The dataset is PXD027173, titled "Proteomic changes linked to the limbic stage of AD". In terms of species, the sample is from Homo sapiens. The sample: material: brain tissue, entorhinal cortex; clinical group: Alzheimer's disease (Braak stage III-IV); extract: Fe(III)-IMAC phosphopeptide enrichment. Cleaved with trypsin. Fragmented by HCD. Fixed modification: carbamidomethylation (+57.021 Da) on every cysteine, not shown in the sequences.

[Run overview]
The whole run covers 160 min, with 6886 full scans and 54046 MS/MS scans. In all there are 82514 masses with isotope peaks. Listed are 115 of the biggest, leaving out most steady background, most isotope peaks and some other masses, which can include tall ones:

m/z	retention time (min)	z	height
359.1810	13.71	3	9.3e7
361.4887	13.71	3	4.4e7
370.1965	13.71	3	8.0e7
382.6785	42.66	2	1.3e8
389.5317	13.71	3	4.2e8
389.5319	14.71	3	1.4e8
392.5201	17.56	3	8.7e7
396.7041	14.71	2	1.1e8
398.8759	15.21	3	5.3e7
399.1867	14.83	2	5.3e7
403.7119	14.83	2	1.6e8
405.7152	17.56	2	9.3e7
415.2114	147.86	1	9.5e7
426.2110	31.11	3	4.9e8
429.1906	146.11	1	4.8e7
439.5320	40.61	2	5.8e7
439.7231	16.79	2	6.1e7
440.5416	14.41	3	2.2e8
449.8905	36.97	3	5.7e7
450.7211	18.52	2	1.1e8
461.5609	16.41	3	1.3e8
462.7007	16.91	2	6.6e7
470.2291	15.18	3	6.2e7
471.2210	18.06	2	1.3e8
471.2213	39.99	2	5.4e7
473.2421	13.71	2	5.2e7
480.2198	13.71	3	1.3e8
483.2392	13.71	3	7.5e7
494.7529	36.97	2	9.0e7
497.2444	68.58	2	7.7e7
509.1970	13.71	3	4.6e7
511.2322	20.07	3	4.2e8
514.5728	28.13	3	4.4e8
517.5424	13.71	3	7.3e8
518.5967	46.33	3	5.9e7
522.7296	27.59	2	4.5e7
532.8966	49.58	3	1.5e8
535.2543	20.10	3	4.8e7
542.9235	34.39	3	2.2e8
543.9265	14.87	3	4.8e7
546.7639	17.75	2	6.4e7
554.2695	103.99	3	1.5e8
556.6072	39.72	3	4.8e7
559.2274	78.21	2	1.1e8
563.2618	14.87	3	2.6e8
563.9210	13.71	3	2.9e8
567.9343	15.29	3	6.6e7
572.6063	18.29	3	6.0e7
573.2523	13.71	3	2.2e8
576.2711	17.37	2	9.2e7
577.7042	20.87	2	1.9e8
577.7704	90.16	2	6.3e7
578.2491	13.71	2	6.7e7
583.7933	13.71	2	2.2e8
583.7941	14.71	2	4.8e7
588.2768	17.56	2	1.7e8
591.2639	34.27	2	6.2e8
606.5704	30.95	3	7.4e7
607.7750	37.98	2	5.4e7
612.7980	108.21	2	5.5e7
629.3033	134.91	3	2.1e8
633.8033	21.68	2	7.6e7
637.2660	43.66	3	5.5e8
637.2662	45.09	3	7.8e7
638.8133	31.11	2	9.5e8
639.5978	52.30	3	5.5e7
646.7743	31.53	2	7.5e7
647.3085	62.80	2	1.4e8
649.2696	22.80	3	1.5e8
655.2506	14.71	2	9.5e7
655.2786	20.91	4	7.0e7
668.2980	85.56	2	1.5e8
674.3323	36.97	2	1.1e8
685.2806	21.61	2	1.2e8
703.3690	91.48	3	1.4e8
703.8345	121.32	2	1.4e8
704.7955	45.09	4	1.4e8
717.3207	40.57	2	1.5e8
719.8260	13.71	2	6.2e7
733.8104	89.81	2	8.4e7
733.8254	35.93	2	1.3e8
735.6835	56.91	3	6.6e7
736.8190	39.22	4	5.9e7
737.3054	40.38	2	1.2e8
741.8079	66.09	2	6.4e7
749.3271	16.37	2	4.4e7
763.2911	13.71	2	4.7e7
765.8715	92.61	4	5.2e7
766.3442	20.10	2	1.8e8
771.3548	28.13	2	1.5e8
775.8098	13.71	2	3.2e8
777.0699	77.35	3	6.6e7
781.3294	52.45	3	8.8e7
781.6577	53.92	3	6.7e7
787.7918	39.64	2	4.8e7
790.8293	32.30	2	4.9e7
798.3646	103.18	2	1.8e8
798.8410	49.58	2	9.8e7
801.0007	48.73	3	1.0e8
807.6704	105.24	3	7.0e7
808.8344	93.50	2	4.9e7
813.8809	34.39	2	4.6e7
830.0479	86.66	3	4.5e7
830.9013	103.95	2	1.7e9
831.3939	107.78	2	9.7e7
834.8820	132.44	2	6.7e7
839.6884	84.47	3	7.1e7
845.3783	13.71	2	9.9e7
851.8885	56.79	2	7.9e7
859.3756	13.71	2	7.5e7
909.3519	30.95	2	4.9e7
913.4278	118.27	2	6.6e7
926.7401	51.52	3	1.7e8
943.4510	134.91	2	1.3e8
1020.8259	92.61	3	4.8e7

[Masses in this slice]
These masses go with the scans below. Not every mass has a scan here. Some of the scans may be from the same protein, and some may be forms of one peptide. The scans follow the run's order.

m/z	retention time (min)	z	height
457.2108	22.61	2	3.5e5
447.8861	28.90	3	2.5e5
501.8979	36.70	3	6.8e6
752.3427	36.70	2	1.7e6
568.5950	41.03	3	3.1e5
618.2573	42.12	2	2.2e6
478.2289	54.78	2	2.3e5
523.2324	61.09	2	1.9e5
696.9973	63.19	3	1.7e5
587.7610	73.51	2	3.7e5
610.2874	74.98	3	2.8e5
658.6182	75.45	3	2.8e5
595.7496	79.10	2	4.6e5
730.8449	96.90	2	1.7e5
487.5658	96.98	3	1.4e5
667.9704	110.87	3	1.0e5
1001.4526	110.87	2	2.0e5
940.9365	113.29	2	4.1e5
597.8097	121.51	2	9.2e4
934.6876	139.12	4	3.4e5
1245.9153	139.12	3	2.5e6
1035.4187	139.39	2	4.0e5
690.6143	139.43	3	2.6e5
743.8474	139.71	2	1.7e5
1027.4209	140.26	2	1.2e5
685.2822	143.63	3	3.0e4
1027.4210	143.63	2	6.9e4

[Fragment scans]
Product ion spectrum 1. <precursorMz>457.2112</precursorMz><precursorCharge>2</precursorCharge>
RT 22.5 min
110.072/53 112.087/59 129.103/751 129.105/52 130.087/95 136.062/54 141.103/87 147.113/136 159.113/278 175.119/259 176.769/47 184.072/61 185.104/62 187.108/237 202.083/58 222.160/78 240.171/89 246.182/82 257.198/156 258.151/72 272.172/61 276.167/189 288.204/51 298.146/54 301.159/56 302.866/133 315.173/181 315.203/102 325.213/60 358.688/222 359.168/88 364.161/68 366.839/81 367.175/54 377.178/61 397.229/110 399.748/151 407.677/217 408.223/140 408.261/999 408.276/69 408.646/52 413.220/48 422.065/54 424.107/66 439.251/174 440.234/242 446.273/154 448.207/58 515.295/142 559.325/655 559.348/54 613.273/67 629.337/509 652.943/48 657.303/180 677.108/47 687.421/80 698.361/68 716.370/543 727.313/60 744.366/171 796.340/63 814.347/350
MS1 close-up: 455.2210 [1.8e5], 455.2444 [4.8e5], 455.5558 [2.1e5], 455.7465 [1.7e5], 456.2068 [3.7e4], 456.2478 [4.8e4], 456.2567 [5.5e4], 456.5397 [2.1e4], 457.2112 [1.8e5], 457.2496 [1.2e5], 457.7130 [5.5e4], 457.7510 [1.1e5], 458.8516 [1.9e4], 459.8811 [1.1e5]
Ranked matches:
1) VSNS[+79.9663]GITR | 99%
Fragment assignments: 112.09 imm. R-NH3 | 159.11 a(2) | 175.12 y(1) | 187.11 b(2) | 276.17 y(2) | 315.17 y(6)-H3PO4^2+ | 358.69 y(7)-H3PO4^2+ | 364.16 y(6)^2+ | 407.68 y(7)^2+ | 408.22 precursor-H3PO4^2+ | 446.27 y(4) | 448.21 precursor-H2O^2+ | 515.30 y(5)-H3PO4 | 613.27 y(5) | 629.34 y(6)-H3PO4 | 716.37 y(7)-H3PO4 | 727.31 y(6) | 796.34 y(7)-H2O | 814.35 y(7)

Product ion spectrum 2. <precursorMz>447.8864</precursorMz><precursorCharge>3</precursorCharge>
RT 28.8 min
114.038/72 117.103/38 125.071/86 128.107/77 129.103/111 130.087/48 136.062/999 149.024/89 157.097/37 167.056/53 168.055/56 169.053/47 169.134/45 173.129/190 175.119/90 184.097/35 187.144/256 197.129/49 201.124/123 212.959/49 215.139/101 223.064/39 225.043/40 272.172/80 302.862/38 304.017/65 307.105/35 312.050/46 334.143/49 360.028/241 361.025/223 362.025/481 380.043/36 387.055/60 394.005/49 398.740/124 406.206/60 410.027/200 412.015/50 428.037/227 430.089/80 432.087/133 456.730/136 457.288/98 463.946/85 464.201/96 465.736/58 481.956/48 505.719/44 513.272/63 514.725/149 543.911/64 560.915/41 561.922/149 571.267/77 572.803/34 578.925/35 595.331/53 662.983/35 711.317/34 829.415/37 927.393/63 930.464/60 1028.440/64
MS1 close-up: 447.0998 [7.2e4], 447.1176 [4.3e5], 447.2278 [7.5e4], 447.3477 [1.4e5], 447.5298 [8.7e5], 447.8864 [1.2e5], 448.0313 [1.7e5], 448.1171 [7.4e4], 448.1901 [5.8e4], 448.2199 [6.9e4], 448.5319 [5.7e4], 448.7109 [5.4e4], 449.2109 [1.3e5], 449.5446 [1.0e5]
Ranked matches:
1) SLDNGGYYISPR | 40%
Fragment assignments: 173.13 a(2) | 175.12 y(1) | 201.12 b(2) | 272.17 y(2) | 456.73 y(8)^2+ | 571.27 y(10)^2+

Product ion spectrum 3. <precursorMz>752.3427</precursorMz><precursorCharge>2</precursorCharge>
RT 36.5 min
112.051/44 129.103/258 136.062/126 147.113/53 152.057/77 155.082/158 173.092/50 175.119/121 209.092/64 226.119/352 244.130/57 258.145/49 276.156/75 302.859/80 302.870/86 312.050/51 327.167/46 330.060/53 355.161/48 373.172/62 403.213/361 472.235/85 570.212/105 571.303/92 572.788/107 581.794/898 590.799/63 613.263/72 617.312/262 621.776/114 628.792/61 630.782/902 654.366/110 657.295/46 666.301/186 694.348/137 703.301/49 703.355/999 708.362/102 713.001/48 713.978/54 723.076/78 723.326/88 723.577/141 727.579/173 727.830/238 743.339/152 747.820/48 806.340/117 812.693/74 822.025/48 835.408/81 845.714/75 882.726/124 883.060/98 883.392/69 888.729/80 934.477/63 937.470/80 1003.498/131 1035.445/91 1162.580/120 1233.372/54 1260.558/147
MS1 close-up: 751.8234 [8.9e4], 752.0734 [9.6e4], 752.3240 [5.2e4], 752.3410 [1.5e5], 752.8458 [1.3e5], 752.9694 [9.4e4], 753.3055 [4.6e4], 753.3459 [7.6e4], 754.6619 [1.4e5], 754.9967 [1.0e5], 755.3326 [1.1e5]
Ranked matches:
1) ATAPQTQHVS[+79.9663]PMR | 99%
Fragment assignments: 155.08 b(2)-H2O | 173.09 b(2) | 175.12 y(1) | 226.12 b(3)-H2O | 244.13 b(3) | 327.17 internal PQT | 403.21 y(3) | 472.24 y(4)-H3PO4 | 570.21 y(4) | 571.30 y(5)-H3PO4 | 581.79 y(10)-H3PO4^2+ | 617.31 y(11)-H3PO4^2+ | 621.78 y(10)-H2O^2+ | 630.78 y(10)^2+ | 657.30 y(11)-H2O^2+ | 666.30 y(11)^2+ | 703.36 precursor-H3PO4^2+ | 708.36 y(6)-H3PO4 | 743.34 precursor-H2O^2+ | 806.34 y(6) | 835.41 b(8) | 934.48 b(9) | 937.47 y(8)-H3PO4 | 1003.50 b(10)-H3PO4 | 1035.45 y(8) | 1162.58 y(10)-H3PO4 | 1260.56 y(10)

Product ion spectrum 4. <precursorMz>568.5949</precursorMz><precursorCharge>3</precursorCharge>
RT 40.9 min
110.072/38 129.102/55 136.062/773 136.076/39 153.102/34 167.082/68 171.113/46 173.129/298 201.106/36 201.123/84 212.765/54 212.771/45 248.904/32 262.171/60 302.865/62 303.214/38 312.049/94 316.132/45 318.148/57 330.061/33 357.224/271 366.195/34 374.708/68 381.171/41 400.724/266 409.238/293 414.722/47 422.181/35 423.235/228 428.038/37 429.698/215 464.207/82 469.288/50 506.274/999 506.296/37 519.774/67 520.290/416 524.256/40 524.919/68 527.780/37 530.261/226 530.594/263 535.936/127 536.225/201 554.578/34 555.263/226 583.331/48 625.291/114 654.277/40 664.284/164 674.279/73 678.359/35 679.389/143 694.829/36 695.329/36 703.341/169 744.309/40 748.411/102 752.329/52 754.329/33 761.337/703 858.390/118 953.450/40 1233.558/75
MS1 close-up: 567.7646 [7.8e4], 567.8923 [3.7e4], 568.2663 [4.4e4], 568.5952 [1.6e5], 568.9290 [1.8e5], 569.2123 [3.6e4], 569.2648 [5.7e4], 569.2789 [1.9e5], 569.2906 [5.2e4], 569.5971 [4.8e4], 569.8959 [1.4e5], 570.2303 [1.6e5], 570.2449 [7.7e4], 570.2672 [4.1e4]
Ranked matches:
1) SIRPPQS[+79.9663]PPQNCSR | 99%
Fragment assignments: 173.13 a(2) | 201.12 b(2) | 357.22 b(3) | 374.71 b(7)-H3PO4^2+ | 381.17 y(6)^2+ | 422.18 y(3) | 423.24 b(8)-H3PO4^2+ | 429.70 y(7)^2+ | 464.21 y(8)-H3PO4^2+ | 535.94 precursor-H3PO4^3+ | 536.23 y(4) | 625.29 y(11)-H3PO4^2+ | 664.28 y(5) | 674.28 y(11)^2+ | 679.39 b(6) | 703.34 y(12)-H3PO4^2+ | 744.31 y(6)-NH3 | 748.41 b(7)-H3PO4 | 752.33 y(12)^2+ | 761.34 y(6) | 858.39 y(7)

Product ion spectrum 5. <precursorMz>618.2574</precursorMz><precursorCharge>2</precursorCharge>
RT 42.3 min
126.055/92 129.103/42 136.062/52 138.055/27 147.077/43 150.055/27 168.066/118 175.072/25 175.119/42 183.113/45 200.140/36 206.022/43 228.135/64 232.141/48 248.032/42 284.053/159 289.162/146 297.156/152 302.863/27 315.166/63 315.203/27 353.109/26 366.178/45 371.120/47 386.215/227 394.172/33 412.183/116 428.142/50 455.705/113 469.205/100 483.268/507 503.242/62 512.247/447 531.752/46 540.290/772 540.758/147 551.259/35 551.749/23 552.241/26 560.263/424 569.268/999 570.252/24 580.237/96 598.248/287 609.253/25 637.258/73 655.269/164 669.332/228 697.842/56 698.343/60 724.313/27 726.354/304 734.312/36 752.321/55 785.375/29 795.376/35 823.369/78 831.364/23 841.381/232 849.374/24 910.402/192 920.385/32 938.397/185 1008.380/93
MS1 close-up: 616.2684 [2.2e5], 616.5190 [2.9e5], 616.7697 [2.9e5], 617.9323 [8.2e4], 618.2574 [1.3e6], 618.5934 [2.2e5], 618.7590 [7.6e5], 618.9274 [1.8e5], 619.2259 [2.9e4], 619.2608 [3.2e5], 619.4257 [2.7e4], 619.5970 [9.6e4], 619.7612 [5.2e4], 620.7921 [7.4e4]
Ranked matches:
1) GGLS[+79.9663]DGEGPPGGR | 99%
Fragment assignments: 175.12 y(1) | 200.14 a(3) | 228.14 b(3) | 232.14 y(2) | 289.16 y(3) | 297.16 b(4)-H3PO4 | 386.22 y(4) | 412.18 b(5)-H3PO4 | 455.71 y(10)-H3PO4^2+ | 469.21 b(6)-H3PO4 | 483.27 y(5) | 512.25 y(11)-H3PO4^2+ | 540.29 y(6) | 540.76 y(12)-H3PO4^2+ | 569.27 precursor-H3PO4^2+ | 598.25 b(7)-H3PO4 | 609.25 precursor-H2O^2+ | 655.27 b(8)-H3PO4 | 669.33 y(7) | 726.35 y(8) | 752.32 b(9)-H3PO4 | 823.37 y(9)-H2O | 841.38 y(9) | 849.37 b(10)-H3PO4 | 910.40 y(10)-H3PO4 | 1008.38 y(10)

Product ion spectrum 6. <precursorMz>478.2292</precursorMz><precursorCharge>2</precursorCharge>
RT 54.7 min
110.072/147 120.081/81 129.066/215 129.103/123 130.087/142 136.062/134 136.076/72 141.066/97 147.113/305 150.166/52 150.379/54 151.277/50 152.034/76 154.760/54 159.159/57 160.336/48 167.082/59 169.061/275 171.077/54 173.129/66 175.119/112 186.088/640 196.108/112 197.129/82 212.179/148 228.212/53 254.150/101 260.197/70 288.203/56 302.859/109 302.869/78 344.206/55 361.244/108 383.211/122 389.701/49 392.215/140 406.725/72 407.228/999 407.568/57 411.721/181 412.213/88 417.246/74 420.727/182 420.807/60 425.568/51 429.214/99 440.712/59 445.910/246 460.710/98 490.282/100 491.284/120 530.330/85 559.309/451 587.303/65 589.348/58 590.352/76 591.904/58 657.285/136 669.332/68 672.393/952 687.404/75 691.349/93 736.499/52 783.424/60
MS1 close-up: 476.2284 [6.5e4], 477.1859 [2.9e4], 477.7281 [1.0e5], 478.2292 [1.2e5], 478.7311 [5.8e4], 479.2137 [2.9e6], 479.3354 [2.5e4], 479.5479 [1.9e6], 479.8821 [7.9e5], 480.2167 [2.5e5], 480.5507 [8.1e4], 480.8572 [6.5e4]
Ranked matches:
1) GQIS[+79.9663]ETLK | 98%
Fragment assignments: 129.10 y(1)-H2O | 130.09 y(1)-NH3 | 147.11 y(1) | 169.06 b(2)-NH3 | 186.09 b(2) | 260.20 y(2) | 361.24 y(3) | 440.71 y(7)-H2O^2+ | 490.28 y(4) | 559.31 y(5)-H3PO4 | 657.29 y(5) | 672.39 y(6)-H3PO4

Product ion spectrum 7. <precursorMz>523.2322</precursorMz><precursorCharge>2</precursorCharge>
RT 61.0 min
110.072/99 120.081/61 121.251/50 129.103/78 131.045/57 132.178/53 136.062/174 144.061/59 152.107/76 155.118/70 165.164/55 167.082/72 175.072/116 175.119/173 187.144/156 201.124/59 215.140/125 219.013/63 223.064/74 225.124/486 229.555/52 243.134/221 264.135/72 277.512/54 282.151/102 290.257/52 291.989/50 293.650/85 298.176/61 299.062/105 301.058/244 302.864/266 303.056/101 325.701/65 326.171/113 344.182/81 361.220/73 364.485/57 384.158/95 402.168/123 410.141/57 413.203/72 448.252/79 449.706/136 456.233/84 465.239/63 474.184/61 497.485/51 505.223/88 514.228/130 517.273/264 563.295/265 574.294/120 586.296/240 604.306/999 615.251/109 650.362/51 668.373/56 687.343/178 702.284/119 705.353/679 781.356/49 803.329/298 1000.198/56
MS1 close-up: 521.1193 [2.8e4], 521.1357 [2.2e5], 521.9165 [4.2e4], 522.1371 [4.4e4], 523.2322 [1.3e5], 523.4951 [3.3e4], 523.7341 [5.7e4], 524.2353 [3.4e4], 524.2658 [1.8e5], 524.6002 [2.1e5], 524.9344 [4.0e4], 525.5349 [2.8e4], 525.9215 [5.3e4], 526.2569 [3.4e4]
Ranked matches:
1) [+42.0106]-SLTSS[+79.9663]SSVR | 95%
Fragment assignments: 175.07 internal SS | 175.12 y(1) | 215.14 a(2) | 225.12 b(2)-H2O | 243.13 b(2) | 326.17 b(3)-H2O | 344.18 b(3) | 361.22 y(3) | 402.17 y(7)^2+ | 413.20 b(4)-H2O | 448.25 y(4) | 449.71 y(8)-H2O^2+ | 514.23 precursor-H2O^2+ | 517.27 y(5)-H3PO4 | 604.31 y(6)-H3PO4 | 615.25 y(5) | 702.28 y(6) | 705.35 y(7)-H3PO4 | 803.33 y(7)

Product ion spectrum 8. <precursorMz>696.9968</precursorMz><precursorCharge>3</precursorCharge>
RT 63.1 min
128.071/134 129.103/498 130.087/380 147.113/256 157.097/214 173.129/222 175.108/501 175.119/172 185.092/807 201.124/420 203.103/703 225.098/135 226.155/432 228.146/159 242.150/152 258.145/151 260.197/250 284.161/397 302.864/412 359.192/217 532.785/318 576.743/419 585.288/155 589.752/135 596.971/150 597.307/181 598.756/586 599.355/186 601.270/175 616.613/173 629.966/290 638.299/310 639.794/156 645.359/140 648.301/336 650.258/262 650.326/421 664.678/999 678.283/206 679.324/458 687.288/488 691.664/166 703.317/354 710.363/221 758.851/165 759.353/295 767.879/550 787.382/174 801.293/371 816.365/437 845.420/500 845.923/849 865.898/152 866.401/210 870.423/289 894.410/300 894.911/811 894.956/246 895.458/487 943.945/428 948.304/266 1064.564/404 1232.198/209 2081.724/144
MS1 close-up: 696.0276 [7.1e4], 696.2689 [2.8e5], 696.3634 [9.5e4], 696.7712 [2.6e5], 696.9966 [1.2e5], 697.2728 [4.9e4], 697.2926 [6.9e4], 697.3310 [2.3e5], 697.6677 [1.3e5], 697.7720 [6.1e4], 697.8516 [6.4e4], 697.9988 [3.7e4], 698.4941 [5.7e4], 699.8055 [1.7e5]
Ranked matches:
1) TTVGVDGSLYKT[+79.9663]HPQYSR | 90%
2) TTVGVDGS[+79.9663]LYKTHPQYSR | 5%
Fragment assignments (best match): 175.11 a(2) | 175.12 y(1) | 185.09 b(2)-H2O | 203.10 b(2) | 258.15 internal TVG | 284.16 b(3)-H2O | 359.19 b(4) | 650.33 y(5) | 758.85 y(12)^2+ | 759.35 y(12)^2+ 13C | 787.38 y(6) | 816.37 y(13)^2+ | 845.42 y(15)-H3PO4^2+ | 845.92 y(15)-H3PO4^2+ 13C | 865.90 y(14)^2+ | 866.40 y(14)^2+ 13C | 870.42 y(7)-H3PO4 | 894.41 y(15)^2+ | 894.96 y(16)-H3PO4^2+ | 895.46 y(16)-H3PO4^2+ 13C | 943.95 y(16)^2+

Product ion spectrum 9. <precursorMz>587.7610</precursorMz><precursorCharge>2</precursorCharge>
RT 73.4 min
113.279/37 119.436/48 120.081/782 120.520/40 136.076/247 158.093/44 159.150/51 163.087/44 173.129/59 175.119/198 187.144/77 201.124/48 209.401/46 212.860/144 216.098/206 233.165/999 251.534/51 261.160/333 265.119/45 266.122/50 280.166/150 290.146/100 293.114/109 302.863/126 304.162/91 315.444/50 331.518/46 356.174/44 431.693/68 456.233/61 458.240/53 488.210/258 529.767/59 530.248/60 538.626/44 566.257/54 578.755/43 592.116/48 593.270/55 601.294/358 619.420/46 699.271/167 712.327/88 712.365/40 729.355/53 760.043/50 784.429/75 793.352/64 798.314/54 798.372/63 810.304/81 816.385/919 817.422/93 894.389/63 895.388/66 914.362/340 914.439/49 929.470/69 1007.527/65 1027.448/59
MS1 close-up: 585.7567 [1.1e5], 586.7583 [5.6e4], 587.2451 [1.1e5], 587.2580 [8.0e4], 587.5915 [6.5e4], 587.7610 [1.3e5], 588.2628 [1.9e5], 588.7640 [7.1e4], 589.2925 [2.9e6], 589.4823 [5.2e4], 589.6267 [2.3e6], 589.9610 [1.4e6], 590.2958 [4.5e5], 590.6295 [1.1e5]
Ranked matches:
1) FLSQIES[+79.9663]DR | 99%
Fragment assignments: 120.08 imm. F | 158.09 y(1)-NH3 | 173.13 internal LS-CO | 175.12 y(1) | 201.12 internal LS | 216.10 internal SQ | 233.17 a(2) | 261.16 b(2) | 290.15 y(2) | 458.24 b(4)-H2O | 488.21 y(4)-H3PO4 | 578.76 precursor-H2O^2+ | 601.29 y(5)-H3PO4 | 699.27 y(5) | 729.36 y(6)-H3PO4 | 810.30 y(6)-NH3 | 816.39 y(7)-H3PO4 | 914.36 y(7) | 929.47 y(8)-H3PO4 | 1027.45 y(8)

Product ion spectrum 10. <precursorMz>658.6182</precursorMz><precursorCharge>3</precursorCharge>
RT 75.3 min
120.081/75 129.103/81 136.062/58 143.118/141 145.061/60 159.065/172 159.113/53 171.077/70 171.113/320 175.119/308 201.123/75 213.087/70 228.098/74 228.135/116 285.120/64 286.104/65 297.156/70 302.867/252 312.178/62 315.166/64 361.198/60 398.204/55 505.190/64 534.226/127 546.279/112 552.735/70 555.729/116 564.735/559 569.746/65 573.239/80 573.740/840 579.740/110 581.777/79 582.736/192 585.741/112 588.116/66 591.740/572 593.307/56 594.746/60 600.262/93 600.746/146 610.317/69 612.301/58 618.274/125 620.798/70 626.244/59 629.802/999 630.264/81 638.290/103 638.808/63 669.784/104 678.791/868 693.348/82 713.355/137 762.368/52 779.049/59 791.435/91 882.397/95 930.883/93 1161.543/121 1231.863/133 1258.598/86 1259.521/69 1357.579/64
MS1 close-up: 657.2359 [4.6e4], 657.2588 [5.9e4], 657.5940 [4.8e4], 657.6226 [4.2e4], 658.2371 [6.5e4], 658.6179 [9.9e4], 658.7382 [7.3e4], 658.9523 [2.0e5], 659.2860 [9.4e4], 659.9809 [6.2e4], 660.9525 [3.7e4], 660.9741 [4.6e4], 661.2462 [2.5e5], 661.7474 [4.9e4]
Ranked matches:
1) LGGSTSDPPSSQS[+79.9663]FSFHR | 80%
2) LGGSTSDPPSS[+79.9663]QSFSFHR | 10%
Fragment assignments (best match): 120.08 imm. F | 143.12 a(2) | 145.06 internal GS | 171.11 b(2) | 175.12 y(1) | 213.09 internal DP | 228.14 b(3) | 297.16 b(4)-H2O | 312.18 y(2) | 315.17 b(4) | 398.20 b(5)-H2O | 546.28 y(4) | 600.26 b(7)-H2O | 618.27 b(7) | 629.80 y(11)-H3PO4^2+ | 630.26 y(10)^2+ | 669.78 y(11)-H2O^2+ | 678.79 y(11)^2+ | 693.35 y(5) | 762.37 y(6)-H3PO4 | 930.88 y(17)^2+ | 1161.54 y(10)-H3PO4 | 1258.60 y(11)-H3PO4 | 1259.52 y(10)

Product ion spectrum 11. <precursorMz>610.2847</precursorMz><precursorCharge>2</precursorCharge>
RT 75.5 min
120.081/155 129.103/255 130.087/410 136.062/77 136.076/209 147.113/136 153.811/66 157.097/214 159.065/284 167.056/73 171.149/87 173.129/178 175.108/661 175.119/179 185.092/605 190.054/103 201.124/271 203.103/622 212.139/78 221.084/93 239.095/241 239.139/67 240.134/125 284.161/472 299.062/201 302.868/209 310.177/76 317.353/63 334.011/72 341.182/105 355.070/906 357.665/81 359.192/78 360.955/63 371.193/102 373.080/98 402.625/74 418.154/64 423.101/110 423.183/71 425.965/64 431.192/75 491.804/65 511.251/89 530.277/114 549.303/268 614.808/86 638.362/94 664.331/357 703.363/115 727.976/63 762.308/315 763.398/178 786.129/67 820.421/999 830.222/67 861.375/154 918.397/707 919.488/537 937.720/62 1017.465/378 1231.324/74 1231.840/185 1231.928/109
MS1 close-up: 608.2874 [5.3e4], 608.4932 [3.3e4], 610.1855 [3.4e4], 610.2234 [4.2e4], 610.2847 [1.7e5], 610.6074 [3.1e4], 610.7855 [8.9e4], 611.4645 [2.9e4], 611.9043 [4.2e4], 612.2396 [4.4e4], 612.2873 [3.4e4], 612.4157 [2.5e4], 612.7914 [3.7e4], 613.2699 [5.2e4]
Relative to scan 8, this peptide measures about 869.41 Da lighter. Shared peaks include that scan's b(2) and b(4). Shifted by that mass, divided by the ion's charge: scan 8's y(14)^2+ to 431.19 (y(7)^2+ here).
Ranked matches:
1) TTVGVDGS[+79.9663]LYK | 99%
Fragment assignments: 129.10 y(1)-H2O | 130.09 y(1)-NH3 | 136.08 imm. Y | 147.11 y(1) | 157.10 internal VG | 173.13 internal TV-CO | 175.11 a(2) | 185.09 b(2)-H2O | 201.12 internal TV | 203.10 b(2) | 284.16 b(3)-H2O | 310.18 y(2) | 341.18 b(4)-H2O | 359.19 b(4) | 371.19 internal VGVD | 431.19 y(7)^2+ | 549.30 y(5)-H3PO4 | 664.33 y(6)-H3PO4 | 762.31 y(6) | 763.40 y(7)-H3PO4 | 820.42 y(8)-H3PO4 | 861.38 y(7) | 918.40 y(8) | 919.49 y(9)-H3PO4 | 1017.47 y(9)

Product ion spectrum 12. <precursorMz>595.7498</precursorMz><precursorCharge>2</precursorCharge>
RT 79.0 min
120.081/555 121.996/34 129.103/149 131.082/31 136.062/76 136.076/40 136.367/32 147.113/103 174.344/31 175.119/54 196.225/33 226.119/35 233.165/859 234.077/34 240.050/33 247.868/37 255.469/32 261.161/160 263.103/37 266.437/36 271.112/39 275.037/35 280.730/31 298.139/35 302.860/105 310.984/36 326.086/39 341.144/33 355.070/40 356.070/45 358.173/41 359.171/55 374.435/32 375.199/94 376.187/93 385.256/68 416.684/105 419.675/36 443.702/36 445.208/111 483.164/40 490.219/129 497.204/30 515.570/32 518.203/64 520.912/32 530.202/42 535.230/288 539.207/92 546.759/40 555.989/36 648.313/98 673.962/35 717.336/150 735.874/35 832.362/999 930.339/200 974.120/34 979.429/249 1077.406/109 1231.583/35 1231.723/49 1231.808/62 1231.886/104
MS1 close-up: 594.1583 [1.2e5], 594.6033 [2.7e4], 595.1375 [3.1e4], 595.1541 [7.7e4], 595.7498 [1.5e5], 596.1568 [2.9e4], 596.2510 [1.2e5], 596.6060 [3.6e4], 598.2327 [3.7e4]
Ranked matches:
1) LFDS[+79.9663]ICNNK | 99%
Fragment assignments: 120.08 imm. F | 129.10 y(1)-H2O | 147.11 y(1) | 233.17 a(2) | 261.16 b(2) | 263.10 internal FD | 358.17 b(3)-H2O | 359.17 y(6)-H3PO4^2+ | 375.20 y(3) | 376.19 b(3) | 416.68 y(7)-H3PO4^2+ | 445.21 b(4)-H3PO4 | 490.22 y(8)-H3PO4^2+ | 518.20 y(4)-NH3 | 530.20 y(8)-H2O^2+ | 535.23 y(4) | 539.21 y(8)^2+ | 546.76 precursor-H3PO4^2+ | 648.31 y(5) | 717.34 y(6)-H3PO4 | 832.36 b(7)-H3PO4 | 930.34 b(7) | 979.43 y(8)-H3PO4 | 1077.41 y(8)

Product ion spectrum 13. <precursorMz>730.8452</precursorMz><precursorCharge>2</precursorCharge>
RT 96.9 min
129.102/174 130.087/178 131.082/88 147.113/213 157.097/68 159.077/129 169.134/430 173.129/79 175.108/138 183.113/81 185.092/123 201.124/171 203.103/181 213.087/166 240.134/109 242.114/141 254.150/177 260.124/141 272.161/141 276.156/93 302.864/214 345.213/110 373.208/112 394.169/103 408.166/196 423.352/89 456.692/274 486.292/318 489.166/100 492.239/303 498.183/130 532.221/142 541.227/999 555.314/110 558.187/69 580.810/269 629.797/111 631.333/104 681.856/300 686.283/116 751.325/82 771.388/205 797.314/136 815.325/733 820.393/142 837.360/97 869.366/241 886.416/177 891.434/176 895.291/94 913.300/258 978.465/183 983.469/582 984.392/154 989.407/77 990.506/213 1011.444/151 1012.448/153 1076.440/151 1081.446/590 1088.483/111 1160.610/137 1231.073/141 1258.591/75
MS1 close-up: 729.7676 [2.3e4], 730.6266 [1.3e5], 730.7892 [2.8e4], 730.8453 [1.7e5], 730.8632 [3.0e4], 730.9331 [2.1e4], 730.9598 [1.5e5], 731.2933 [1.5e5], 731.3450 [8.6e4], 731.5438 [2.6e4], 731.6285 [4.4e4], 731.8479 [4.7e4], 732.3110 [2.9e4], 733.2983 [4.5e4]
Ranked matches:
1) TTGIVET[+79.9663]HFTFK | 80%
2) TTGIVETHFT[+79.9663]FK | 20%
Fragment assignments (best match): 129.10 y(1)-H2O | 130.09 y(1)-NH3 | 147.11 y(1) | 175.11 a(2) | 185.09 b(2)-H2O | 203.10 b(2) | 242.11 b(3)-H2O | 254.15 internal TGI-H2O | 260.12 b(3) | 272.16 internal TGI | 345.21 a(4) | 373.21 b(4) | 580.81 y(10)-H3PO4^2+ | 629.80 y(10)^2+ | 631.33 y(11)-H3PO4^2+ | 681.86 precursor-H3PO4^2+ | 891.43 y(7)-H3PO4 | 989.41 y(7) | 990.51 y(8)-H3PO4 | 1088.48 y(8) | 1160.61 y(10)-H3PO4 | 1258.59 y(10)

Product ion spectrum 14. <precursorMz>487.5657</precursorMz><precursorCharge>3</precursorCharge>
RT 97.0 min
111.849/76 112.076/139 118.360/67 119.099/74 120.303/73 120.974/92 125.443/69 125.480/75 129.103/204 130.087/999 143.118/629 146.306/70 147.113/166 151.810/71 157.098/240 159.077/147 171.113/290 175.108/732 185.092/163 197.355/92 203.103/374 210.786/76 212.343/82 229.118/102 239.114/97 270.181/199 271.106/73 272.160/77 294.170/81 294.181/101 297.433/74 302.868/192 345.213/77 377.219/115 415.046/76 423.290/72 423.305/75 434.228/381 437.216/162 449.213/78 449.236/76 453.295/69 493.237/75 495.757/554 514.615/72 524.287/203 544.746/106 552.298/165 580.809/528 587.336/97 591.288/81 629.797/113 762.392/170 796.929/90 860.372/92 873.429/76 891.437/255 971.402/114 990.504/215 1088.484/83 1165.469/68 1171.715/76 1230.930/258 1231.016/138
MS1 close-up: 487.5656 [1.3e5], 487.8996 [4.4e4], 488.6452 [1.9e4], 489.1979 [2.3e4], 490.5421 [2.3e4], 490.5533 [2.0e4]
Ranked matches:
1) TTGIVETHFT[+79.9663]FK | 95%
Fragment assignments: 129.10 y(1)-H2O | 130.09 y(1)-NH3 | 143.12 internal GI-CO | 147.11 y(1) | 159.08 internal TG | 171.11 internal GI | 175.11 a(2) | 185.09 b(2)-H2O | 203.10 b(2) | 229.12 internal VE | 239.11 internal TH | 270.18 internal GIV | 272.16 internal TGI | 294.18 y(2) | 377.22 y(3)-H3PO4 | 495.76 y(8)-H3PO4^2+ | 524.29 y(4)-H3PO4 | 544.75 y(8)^2+ | 552.30 y(9)-H3PO4^2+ | 580.81 y(10)-H3PO4^2+ | 629.80 y(10)^2+ | 762.39 y(6)-H3PO4 | 860.37 y(6) | 891.44 y(7)-H3PO4 | 971.40 y(7)-H2O | 990.50 y(8)-H3PO4 | 1088.48 y(8)

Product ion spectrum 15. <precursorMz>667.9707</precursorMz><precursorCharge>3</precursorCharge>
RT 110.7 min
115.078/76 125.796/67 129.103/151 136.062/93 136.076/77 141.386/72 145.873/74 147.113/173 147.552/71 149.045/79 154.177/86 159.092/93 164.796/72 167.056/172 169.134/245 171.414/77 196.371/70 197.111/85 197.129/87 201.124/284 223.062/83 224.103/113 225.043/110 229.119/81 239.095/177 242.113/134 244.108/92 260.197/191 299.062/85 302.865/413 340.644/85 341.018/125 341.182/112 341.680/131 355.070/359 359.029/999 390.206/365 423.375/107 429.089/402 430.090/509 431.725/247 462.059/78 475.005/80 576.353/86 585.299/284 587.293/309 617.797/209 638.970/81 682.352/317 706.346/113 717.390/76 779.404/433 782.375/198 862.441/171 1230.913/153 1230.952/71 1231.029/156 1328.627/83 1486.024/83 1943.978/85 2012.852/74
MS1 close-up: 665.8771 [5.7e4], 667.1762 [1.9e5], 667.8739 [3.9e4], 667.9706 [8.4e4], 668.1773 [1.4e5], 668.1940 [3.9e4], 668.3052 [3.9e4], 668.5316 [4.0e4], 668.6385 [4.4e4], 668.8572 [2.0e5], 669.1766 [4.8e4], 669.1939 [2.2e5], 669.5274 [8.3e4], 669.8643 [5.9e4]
Ranked matches:
1) GSPVSEIGWET[+79.9663]PPPESPR | 90%
Fragment assignments: 159.09 imm. W | 224.10 b(3)-H2O | 242.11 b(3) | 341.18 b(4) | 341.68 y(6)^2+ | 390.21 y(7)^2+ | 431.73 y(8)-H3PO4^2+ | 585.30 y(5) | 617.80 y(11)-H3PO4^2+ | 682.35 y(6) | 779.40 y(7) | 782.38 y(14)-H3PO4^2+ | 862.44 y(8)-H3PO4

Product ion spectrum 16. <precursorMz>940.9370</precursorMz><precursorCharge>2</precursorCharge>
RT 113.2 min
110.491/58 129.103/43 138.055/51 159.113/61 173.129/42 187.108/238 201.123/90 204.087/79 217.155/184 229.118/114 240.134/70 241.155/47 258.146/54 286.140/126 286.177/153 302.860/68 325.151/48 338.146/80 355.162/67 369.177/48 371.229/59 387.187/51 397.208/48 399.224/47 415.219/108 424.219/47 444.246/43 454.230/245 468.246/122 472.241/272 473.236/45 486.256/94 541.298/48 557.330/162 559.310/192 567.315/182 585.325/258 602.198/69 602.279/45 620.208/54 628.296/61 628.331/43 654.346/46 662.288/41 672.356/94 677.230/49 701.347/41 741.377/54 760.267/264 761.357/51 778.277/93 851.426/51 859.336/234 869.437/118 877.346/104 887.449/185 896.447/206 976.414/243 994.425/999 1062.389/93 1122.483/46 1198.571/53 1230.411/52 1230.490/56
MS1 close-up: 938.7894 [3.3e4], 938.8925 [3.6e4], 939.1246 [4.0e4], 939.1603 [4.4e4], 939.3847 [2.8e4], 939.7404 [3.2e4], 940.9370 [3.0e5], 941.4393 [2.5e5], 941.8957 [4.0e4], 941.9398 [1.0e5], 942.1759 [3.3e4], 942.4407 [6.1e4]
Ranked matches:
1) SVVEGISSQPGNS[+79.9663]PSGTVV | 98%
Fragment assignments: 159.11 a(2) | 173.13 internal IS-CO | 187.11 b(2) | 201.12 internal IS | 217.16 y(2) | 229.12 internal VE | 240.13 internal GIS-H2O | 258.15 internal GIS | 286.14 internal VEG | 286.18 b(3) | 387.19 internal EGIS | 397.21 b(4)-H2O | 399.22 internal VEGI | 415.22 b(4) | 444.25 y(5)-H2O | 454.23 b(5)-H2O | 472.24 b(5) | 541.30 y(6)-H2O | 557.33 a(6) | 559.31 y(6) | 567.32 b(6)-H2O | 585.33 b(6) | 620.21 internal PGNS[+79.9663]PS | 628.33 y(7)-H3PO4 | 654.35 b(7)-H2O | 672.36 b(7) | 741.38 b(8)-H2O | 869.44 b(9)-H2O | 887.45 b(9) | 896.45 y(10)-H3PO4 | 976.41 y(10)-H2O | 994.43 y(10) | 1122.48 y(11) | 1198.57 y(13)-H3PO4

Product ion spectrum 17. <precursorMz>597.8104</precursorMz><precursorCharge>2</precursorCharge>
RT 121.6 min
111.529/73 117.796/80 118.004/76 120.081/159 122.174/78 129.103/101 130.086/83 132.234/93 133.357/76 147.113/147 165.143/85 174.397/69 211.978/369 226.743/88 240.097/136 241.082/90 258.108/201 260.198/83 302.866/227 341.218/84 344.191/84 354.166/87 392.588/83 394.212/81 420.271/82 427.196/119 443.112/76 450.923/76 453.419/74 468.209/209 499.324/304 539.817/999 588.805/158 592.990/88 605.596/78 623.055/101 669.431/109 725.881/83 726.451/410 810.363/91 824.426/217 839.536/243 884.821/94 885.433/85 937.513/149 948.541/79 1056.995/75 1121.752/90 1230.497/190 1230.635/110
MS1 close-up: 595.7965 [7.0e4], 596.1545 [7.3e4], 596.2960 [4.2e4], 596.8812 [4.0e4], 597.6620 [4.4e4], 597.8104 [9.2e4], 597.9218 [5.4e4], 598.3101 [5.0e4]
Ranked matches:
1) QELGGLGIS[+79.9663]IK | 99%
Fragment assignments: 129.10 y(1)-H2O | 130.09 y(1)-NH3 | 147.11 y(1) | 240.10 b(2)-H2O | 241.08 b(2)-NH3 | 258.11 b(2) | 260.20 y(2) | 341.22 internal LGGL | 354.17 b(3)-NH3 | 420.27 y(9)-H3PO4^2+ | 427.20 y(3) | 468.21 b(5)-NH3 | 499.32 y(5)-H3PO4 | 588.81 precursor-H2O^2+ | 669.43 y(7)-H3PO4 | 726.45 y(8)-H3PO4 | 824.43 y(8) | 839.54 y(9)-H3PO4 | 937.51 y(9)

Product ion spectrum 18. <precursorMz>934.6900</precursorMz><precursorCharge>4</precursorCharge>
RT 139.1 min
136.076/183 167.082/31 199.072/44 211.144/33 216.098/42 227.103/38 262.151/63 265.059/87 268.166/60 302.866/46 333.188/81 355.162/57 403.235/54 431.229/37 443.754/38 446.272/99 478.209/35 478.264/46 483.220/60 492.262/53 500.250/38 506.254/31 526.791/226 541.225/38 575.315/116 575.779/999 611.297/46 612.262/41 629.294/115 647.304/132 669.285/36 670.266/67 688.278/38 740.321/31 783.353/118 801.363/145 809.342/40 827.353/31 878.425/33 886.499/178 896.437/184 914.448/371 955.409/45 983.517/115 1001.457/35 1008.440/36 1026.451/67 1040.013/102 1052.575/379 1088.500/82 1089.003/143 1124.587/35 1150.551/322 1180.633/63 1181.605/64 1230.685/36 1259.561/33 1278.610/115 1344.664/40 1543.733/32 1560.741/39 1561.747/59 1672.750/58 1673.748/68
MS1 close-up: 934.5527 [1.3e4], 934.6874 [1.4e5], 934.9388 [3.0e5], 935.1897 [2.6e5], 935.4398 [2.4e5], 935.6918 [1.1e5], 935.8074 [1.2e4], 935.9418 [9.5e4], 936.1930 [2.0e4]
Ranked matches:
1) EGSLGDELLPLGYSEPEQQEGASAGAPS[+79.9663]PTLELASR | 90%
Fragment assignments: 136.08 imm. Y | 211.14 internal LP | 216.10 internal GAS | 227.10 internal EP | 262.15 y(2) | 265.06 internal PS[+79.9663] | 268.17 internal PLG | 333.19 y(3) | 355.16 internal PEQ | 431.23 internal PLGY | 443.75 y(8)^2+ | 446.27 y(4) | 478.26 y(9)-H3PO4^2+ | 483.22 internal PEQQ | 526.79 y(10)-H3PO4^2+ | 541.23 b(6)-H2O | 575.32 y(5) | 575.78 y(10)^2+ | 611.30 y(11)^2+ | 612.26 internal PEQQE | 647.30 internal PLGYSE | 669.29 internal PEQQEG | 670.27 b(7)-H2O | 688.28 b(7) | 783.35 b(8)-H2O | 801.36 b(8) | 886.50 y(8) | 896.44 b(9)-H2O | 914.45 b(9) | 1052.58 y(10)-H3PO4 | 1088.50 y(21)^2+ | 1089.00 y(21)^2+ 13C | 1124.59 b(11) | 1150.55 y(10) | 1180.63 y(12)-H3PO4 | 1181.61 b(12) | 1278.61 y(12) | 1344.66 b(13) | 1560.74 b(15) | 1561.75 b(15) 13C

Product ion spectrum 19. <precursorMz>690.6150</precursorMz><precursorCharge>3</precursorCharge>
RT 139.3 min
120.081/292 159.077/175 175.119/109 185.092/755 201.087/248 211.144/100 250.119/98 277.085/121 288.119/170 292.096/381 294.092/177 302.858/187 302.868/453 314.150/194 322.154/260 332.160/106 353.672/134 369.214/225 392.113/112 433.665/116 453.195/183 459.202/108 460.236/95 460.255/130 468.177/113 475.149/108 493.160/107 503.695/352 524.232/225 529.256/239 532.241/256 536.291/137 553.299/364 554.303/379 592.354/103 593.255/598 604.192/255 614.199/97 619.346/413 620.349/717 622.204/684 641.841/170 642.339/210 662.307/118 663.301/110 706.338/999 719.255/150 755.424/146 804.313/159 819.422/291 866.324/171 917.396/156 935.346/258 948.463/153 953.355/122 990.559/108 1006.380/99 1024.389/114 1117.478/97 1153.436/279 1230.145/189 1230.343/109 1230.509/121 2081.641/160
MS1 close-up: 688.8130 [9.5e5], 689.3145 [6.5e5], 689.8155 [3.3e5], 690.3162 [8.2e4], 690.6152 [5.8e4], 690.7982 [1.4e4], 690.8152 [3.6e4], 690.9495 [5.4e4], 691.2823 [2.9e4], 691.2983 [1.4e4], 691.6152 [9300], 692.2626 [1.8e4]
Ranked matches:
1) M[+15.9949]EDTEPFSAELLS[+79.9663]AMM[+15.9949]R | 95%
Fragment assignments: 120.08 imm. F | 159.08 internal SA | 175.12 y(1) | 201.09 internal AE | 277.09 b(2) | 288.12 internal SAE | 314.15 internal PFS-H2O | 322.15 y(2) | 332.16 internal PFS | 353.67 y(6)-H3PO4^2+ | 392.11 b(3) | 453.20 y(3) | 459.20 y(7)^2+ | 460.24 y(4)-CH4SO | 475.15 b(4)-H2O | 493.16 b(4) | 524.23 y(4) | 532.24 internal PFSAE | 593.26 y(5)-H3PO4 | 604.19 b(5)-H2O | 622.20 b(5) | 706.34 y(6)-H3PO4 | 719.26 b(6) | 804.31 y(6) | 819.42 y(7)-H3PO4 | 866.32 b(7) | 917.40 y(7) | 935.35 b(8)-H2O | 948.46 y(8)-H3PO4 | 953.36 b(8) | 1006.38 b(9)-H2O | 1024.39 b(9) | 1117.48 y(9) | 1153.44 b(10)

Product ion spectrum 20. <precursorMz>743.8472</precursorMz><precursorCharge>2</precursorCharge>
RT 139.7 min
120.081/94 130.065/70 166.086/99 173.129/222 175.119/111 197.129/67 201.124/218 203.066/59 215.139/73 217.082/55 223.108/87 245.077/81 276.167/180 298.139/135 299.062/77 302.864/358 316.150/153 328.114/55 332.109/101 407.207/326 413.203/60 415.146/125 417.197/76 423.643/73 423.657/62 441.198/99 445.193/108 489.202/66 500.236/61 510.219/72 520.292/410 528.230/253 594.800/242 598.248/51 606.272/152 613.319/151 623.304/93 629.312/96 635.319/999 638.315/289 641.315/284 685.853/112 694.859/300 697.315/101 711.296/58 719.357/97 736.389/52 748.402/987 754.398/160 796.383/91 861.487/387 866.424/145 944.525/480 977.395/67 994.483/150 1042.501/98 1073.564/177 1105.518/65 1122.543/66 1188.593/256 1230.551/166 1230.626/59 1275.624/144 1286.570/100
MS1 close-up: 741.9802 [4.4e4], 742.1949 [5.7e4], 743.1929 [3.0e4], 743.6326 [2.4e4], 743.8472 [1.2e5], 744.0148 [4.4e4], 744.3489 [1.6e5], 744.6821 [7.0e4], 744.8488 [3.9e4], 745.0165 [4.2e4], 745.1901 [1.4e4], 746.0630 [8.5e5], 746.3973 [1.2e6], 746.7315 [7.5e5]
Ranked matches:
1) LSDET[+79.9663]LIDIMTR | 99%
Fragment assignments: 173.13 a(2) | 175.12 y(1) | 201.12 b(2) | 203.07 internal SD | 217.08 internal DE-CO | 245.08 internal DE | 276.17 y(2) | 298.14 b(3)-H2O | 316.15 b(3) | 332.11 internal SDE | 407.21 y(3) | 417.20 a(4) | 445.19 b(4) | 520.29 y(4) | 528.23 b(5)-H3PO4 | 594.80 y(10)-H3PO4^2+ | 635.32 y(5) | 638.32 y(11)-H3PO4^2+ | 641.32 b(6)-H3PO4 | 694.86 precursor-H3PO4^2+ | 748.40 y(6) | 754.40 b(7)-H3PO4 | 861.49 y(7) | 944.53 y(8)-H3PO4 | 1042.50 y(8) | 1073.56 y(9)-H3PO4 | 1188.59 y(10)-H3PO4 | 1275.62 y(11)-H3PO4 | 1286.57 y(10)

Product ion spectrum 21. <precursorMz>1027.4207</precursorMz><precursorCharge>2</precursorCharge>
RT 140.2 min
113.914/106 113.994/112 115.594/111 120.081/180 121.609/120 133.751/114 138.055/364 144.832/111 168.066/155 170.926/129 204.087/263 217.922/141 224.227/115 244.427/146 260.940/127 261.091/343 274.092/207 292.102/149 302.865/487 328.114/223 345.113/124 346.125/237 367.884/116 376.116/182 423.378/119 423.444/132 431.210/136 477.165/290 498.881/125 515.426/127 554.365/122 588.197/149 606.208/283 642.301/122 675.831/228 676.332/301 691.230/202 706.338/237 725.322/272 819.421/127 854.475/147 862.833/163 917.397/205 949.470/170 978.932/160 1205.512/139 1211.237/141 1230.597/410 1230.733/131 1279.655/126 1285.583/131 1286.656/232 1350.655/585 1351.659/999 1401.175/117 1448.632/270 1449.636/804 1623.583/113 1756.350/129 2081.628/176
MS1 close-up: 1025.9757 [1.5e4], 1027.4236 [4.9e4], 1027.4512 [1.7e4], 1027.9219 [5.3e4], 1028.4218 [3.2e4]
Ranked matches:
1) MEDTEPFSAELLS[+79.9663]AM[+15.9949]MR | 45%
2) MEDTEPFSAELLS[+79.9663]AMM[+15.9949]R | 45%
Fragment assignments (best match): 120.08 imm. F | 261.09 b(2) | 328.11 internal EDT-H2O | 346.13 internal EDT | 376.12 b(3) | 477.17 b(4) | 588.20 b(5)-H2O | 606.21 b(5) | 675.83 y(12)-H3PO4^2+ | 676.33 y(12)-H3PO4^2+ 13C | 691.23 y(5) | 706.34 y(6)-H3PO4 | 819.42 y(7)-H3PO4 | 917.40 y(7) | 1350.66 y(12)-H3PO4 | 1448.63 y(12)

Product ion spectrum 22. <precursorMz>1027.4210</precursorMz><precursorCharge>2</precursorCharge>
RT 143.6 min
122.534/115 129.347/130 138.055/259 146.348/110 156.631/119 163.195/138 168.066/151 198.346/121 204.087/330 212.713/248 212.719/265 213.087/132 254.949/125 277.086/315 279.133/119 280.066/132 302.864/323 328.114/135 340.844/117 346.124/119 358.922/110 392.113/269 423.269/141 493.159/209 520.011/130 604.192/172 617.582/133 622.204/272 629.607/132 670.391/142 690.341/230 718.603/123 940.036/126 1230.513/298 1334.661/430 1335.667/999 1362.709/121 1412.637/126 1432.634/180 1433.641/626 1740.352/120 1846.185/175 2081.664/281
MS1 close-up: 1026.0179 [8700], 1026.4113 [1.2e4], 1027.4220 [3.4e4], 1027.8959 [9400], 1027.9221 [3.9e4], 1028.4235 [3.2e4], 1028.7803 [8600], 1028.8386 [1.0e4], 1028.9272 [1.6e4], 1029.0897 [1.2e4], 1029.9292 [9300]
Compared with scan 19, the neutral mass is about 16.00 Da lighter. The peaks in common include scan 19's b(2), b(3), b(4) and b(5).
Ranked matches:
1) M[+15.9949]EDTEPFSAELLS[+79.9663]AMMR | 90%
Fragment assignments: 213.09 b(2)-CH4SO | 277.09 b(2) | 328.11 b(3)-CH4SO | 346.12 internal EDT | 392.11 b(3) | 493.16 b(4) | 604.19 b(5)-H2O | 622.20 b(5) | 690.34 y(6)-H3PO4 | 1334.66 y(12)-H3PO4 | 1432.63 y(12)

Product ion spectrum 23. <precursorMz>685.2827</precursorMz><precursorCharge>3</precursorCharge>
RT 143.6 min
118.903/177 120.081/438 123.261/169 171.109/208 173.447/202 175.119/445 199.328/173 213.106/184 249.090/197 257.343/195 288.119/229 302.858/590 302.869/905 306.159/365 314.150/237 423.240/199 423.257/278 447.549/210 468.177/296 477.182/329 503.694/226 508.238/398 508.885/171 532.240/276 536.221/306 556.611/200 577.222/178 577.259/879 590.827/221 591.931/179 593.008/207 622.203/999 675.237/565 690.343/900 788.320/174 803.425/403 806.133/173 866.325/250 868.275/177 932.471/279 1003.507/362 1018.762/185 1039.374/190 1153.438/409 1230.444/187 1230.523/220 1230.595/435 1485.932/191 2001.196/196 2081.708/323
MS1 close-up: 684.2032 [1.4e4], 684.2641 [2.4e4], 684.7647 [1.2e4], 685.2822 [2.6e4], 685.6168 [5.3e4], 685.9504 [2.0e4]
Compared with scan 19, this peptide measures about 16.00 Da lighter. Shared peaks include scan 19's b(5), b(7), b(10) and y(1). Shifted by that mass: scan 19's y(2) to 306.16, y(4) to 508.24, y(6) to 788.32.
Ranked matches:
1) M[+15.9949]EDTEPFSAELLS[+79.9663]AMMR | 99%
Fragment assignments: 120.08 imm. F | 175.12 y(1) | 249.09 a(2) | 288.12 internal SAE | 306.16 y(2) | 508.24 y(4) | 532.24 internal PFSAE | 577.26 y(5)-H3PO4 | 622.20 b(5) | 675.24 y(5) | 690.34 y(6)-H3PO4 | 788.32 y(6) | 803.43 y(7)-H3PO4 | 866.33 b(7) | 932.47 y(8)-H3PO4 | 1003.51 y(9)-H3PO4 | 1153.44 b(10)

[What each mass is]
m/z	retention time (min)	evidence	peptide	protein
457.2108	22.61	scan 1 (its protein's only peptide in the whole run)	VSNS[+79.9663]GITR	CCT4 (rests on one peptide)
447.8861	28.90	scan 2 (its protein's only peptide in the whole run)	SLDNGGYYISPR (only a guess)	LYN, if the peptide is right (rests on one peptide)
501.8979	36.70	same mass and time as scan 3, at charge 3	ATAPQTQHVS[+79.9663]PMR	EEF1D
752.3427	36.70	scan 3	ATAPQTQHVS[+79.9663]PMR	EEF1D
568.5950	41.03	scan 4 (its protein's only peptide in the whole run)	SIRPPQS[+79.9663]PPQNCSR	RAB40C (rests on one peptide)
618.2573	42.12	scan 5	GGLS[+79.9663]DGEGPPGGR	SV2A
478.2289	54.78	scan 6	GQIS[+79.9663]ETLK	HK1
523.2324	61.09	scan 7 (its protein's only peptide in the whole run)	[+42.0106]-SLTSS[+79.9663]SSVR	CISD1 (rests on one peptide)
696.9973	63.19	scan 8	TTVGVDGSLYKT[+79.9663]HPQYSR (site uncertain)	HK1
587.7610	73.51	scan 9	FLSQIES[+79.9663]DR	HK1 (or a close relative)
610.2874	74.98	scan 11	TTVGVDGS[+79.9663]LYK	HK1
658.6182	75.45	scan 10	LGGSTSDPPSSQS[+79.9663]FSFHR (site uncertain)	SNTB1
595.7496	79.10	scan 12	LFDS[+79.9663]ICNNK	GNAO1 (or a close relative)
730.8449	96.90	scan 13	TTGIVET[+79.9663]HFTFK (site uncertain)	GNAO1 (or a close relative)
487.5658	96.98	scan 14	TTGIVETHFT[+79.9663]FK	GNAO1 (or a close relative)
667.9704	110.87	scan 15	GSPVSEIGWET[+79.9663]PPPESPR	SNTB1
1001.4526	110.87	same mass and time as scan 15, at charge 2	GSPVSEIGWET[+79.9663]PPPESPR	SNTB1
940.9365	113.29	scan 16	SVVEGISSQPGNS[+79.9663]PSGTVV	DMWD
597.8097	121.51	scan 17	QELGGLGIS[+79.9663]IK	SNTB1
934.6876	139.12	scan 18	EGSLGDELLPLGYSEPEQQEGASAGAPS[+79.9663]PTLELASR	KCTD12
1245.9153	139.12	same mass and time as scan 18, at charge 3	EGSLGDELLPLGYSEPEQQEGASAGAPS[+79.9663]PTLELASR	KCTD12
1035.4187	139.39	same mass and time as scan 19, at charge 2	M[+15.9949]EDTEPFSAELLS[+79.9663]AMM[+15.9949]R	GNAO1
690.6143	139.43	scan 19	M[+15.9949]EDTEPFSAELLS[+79.9663]AMM[+15.9949]R	GNAO1
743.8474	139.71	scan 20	LSDET[+79.9663]LIDIMTR	HK1
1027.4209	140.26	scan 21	MEDTEPFSAELLS[+79.9663]AM[+15.9949]MR (site uncertain)	GNAO1
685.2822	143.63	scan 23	M[+15.9949]EDTEPFSAELLS[+79.9663]AMMR	GNAO1
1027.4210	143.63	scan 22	M[+15.9949]EDTEPFSAELLS[+79.9663]AMMR	GNAO1

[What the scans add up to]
- Scans 6, 8, 9, 11 and 20: 5 peptides of Hexokinase-1 (HK1, P19367). These scans cover residues 31-42, 408-425, 770-777 and 786-794 of its 917 residues. 1 of the peptides could also come from a close relative.
- Scans 10, 15 and 17: 3 peptides of Beta-1-syntrophin (SNTB1, Q13884). These scans cover residues 118-128 and 204-239 of its 538 residues.
- Scans 12, 13, 14, 19, 21, 22 and 23: 3 peptides of Guanine nucleotide-binding protein G(o) subunit alpha (GNAO1, P09471). These scans cover residues 114-130, 182-193 and 250-258 of its 354 residues. 2 of the peptides could also come from a close relative.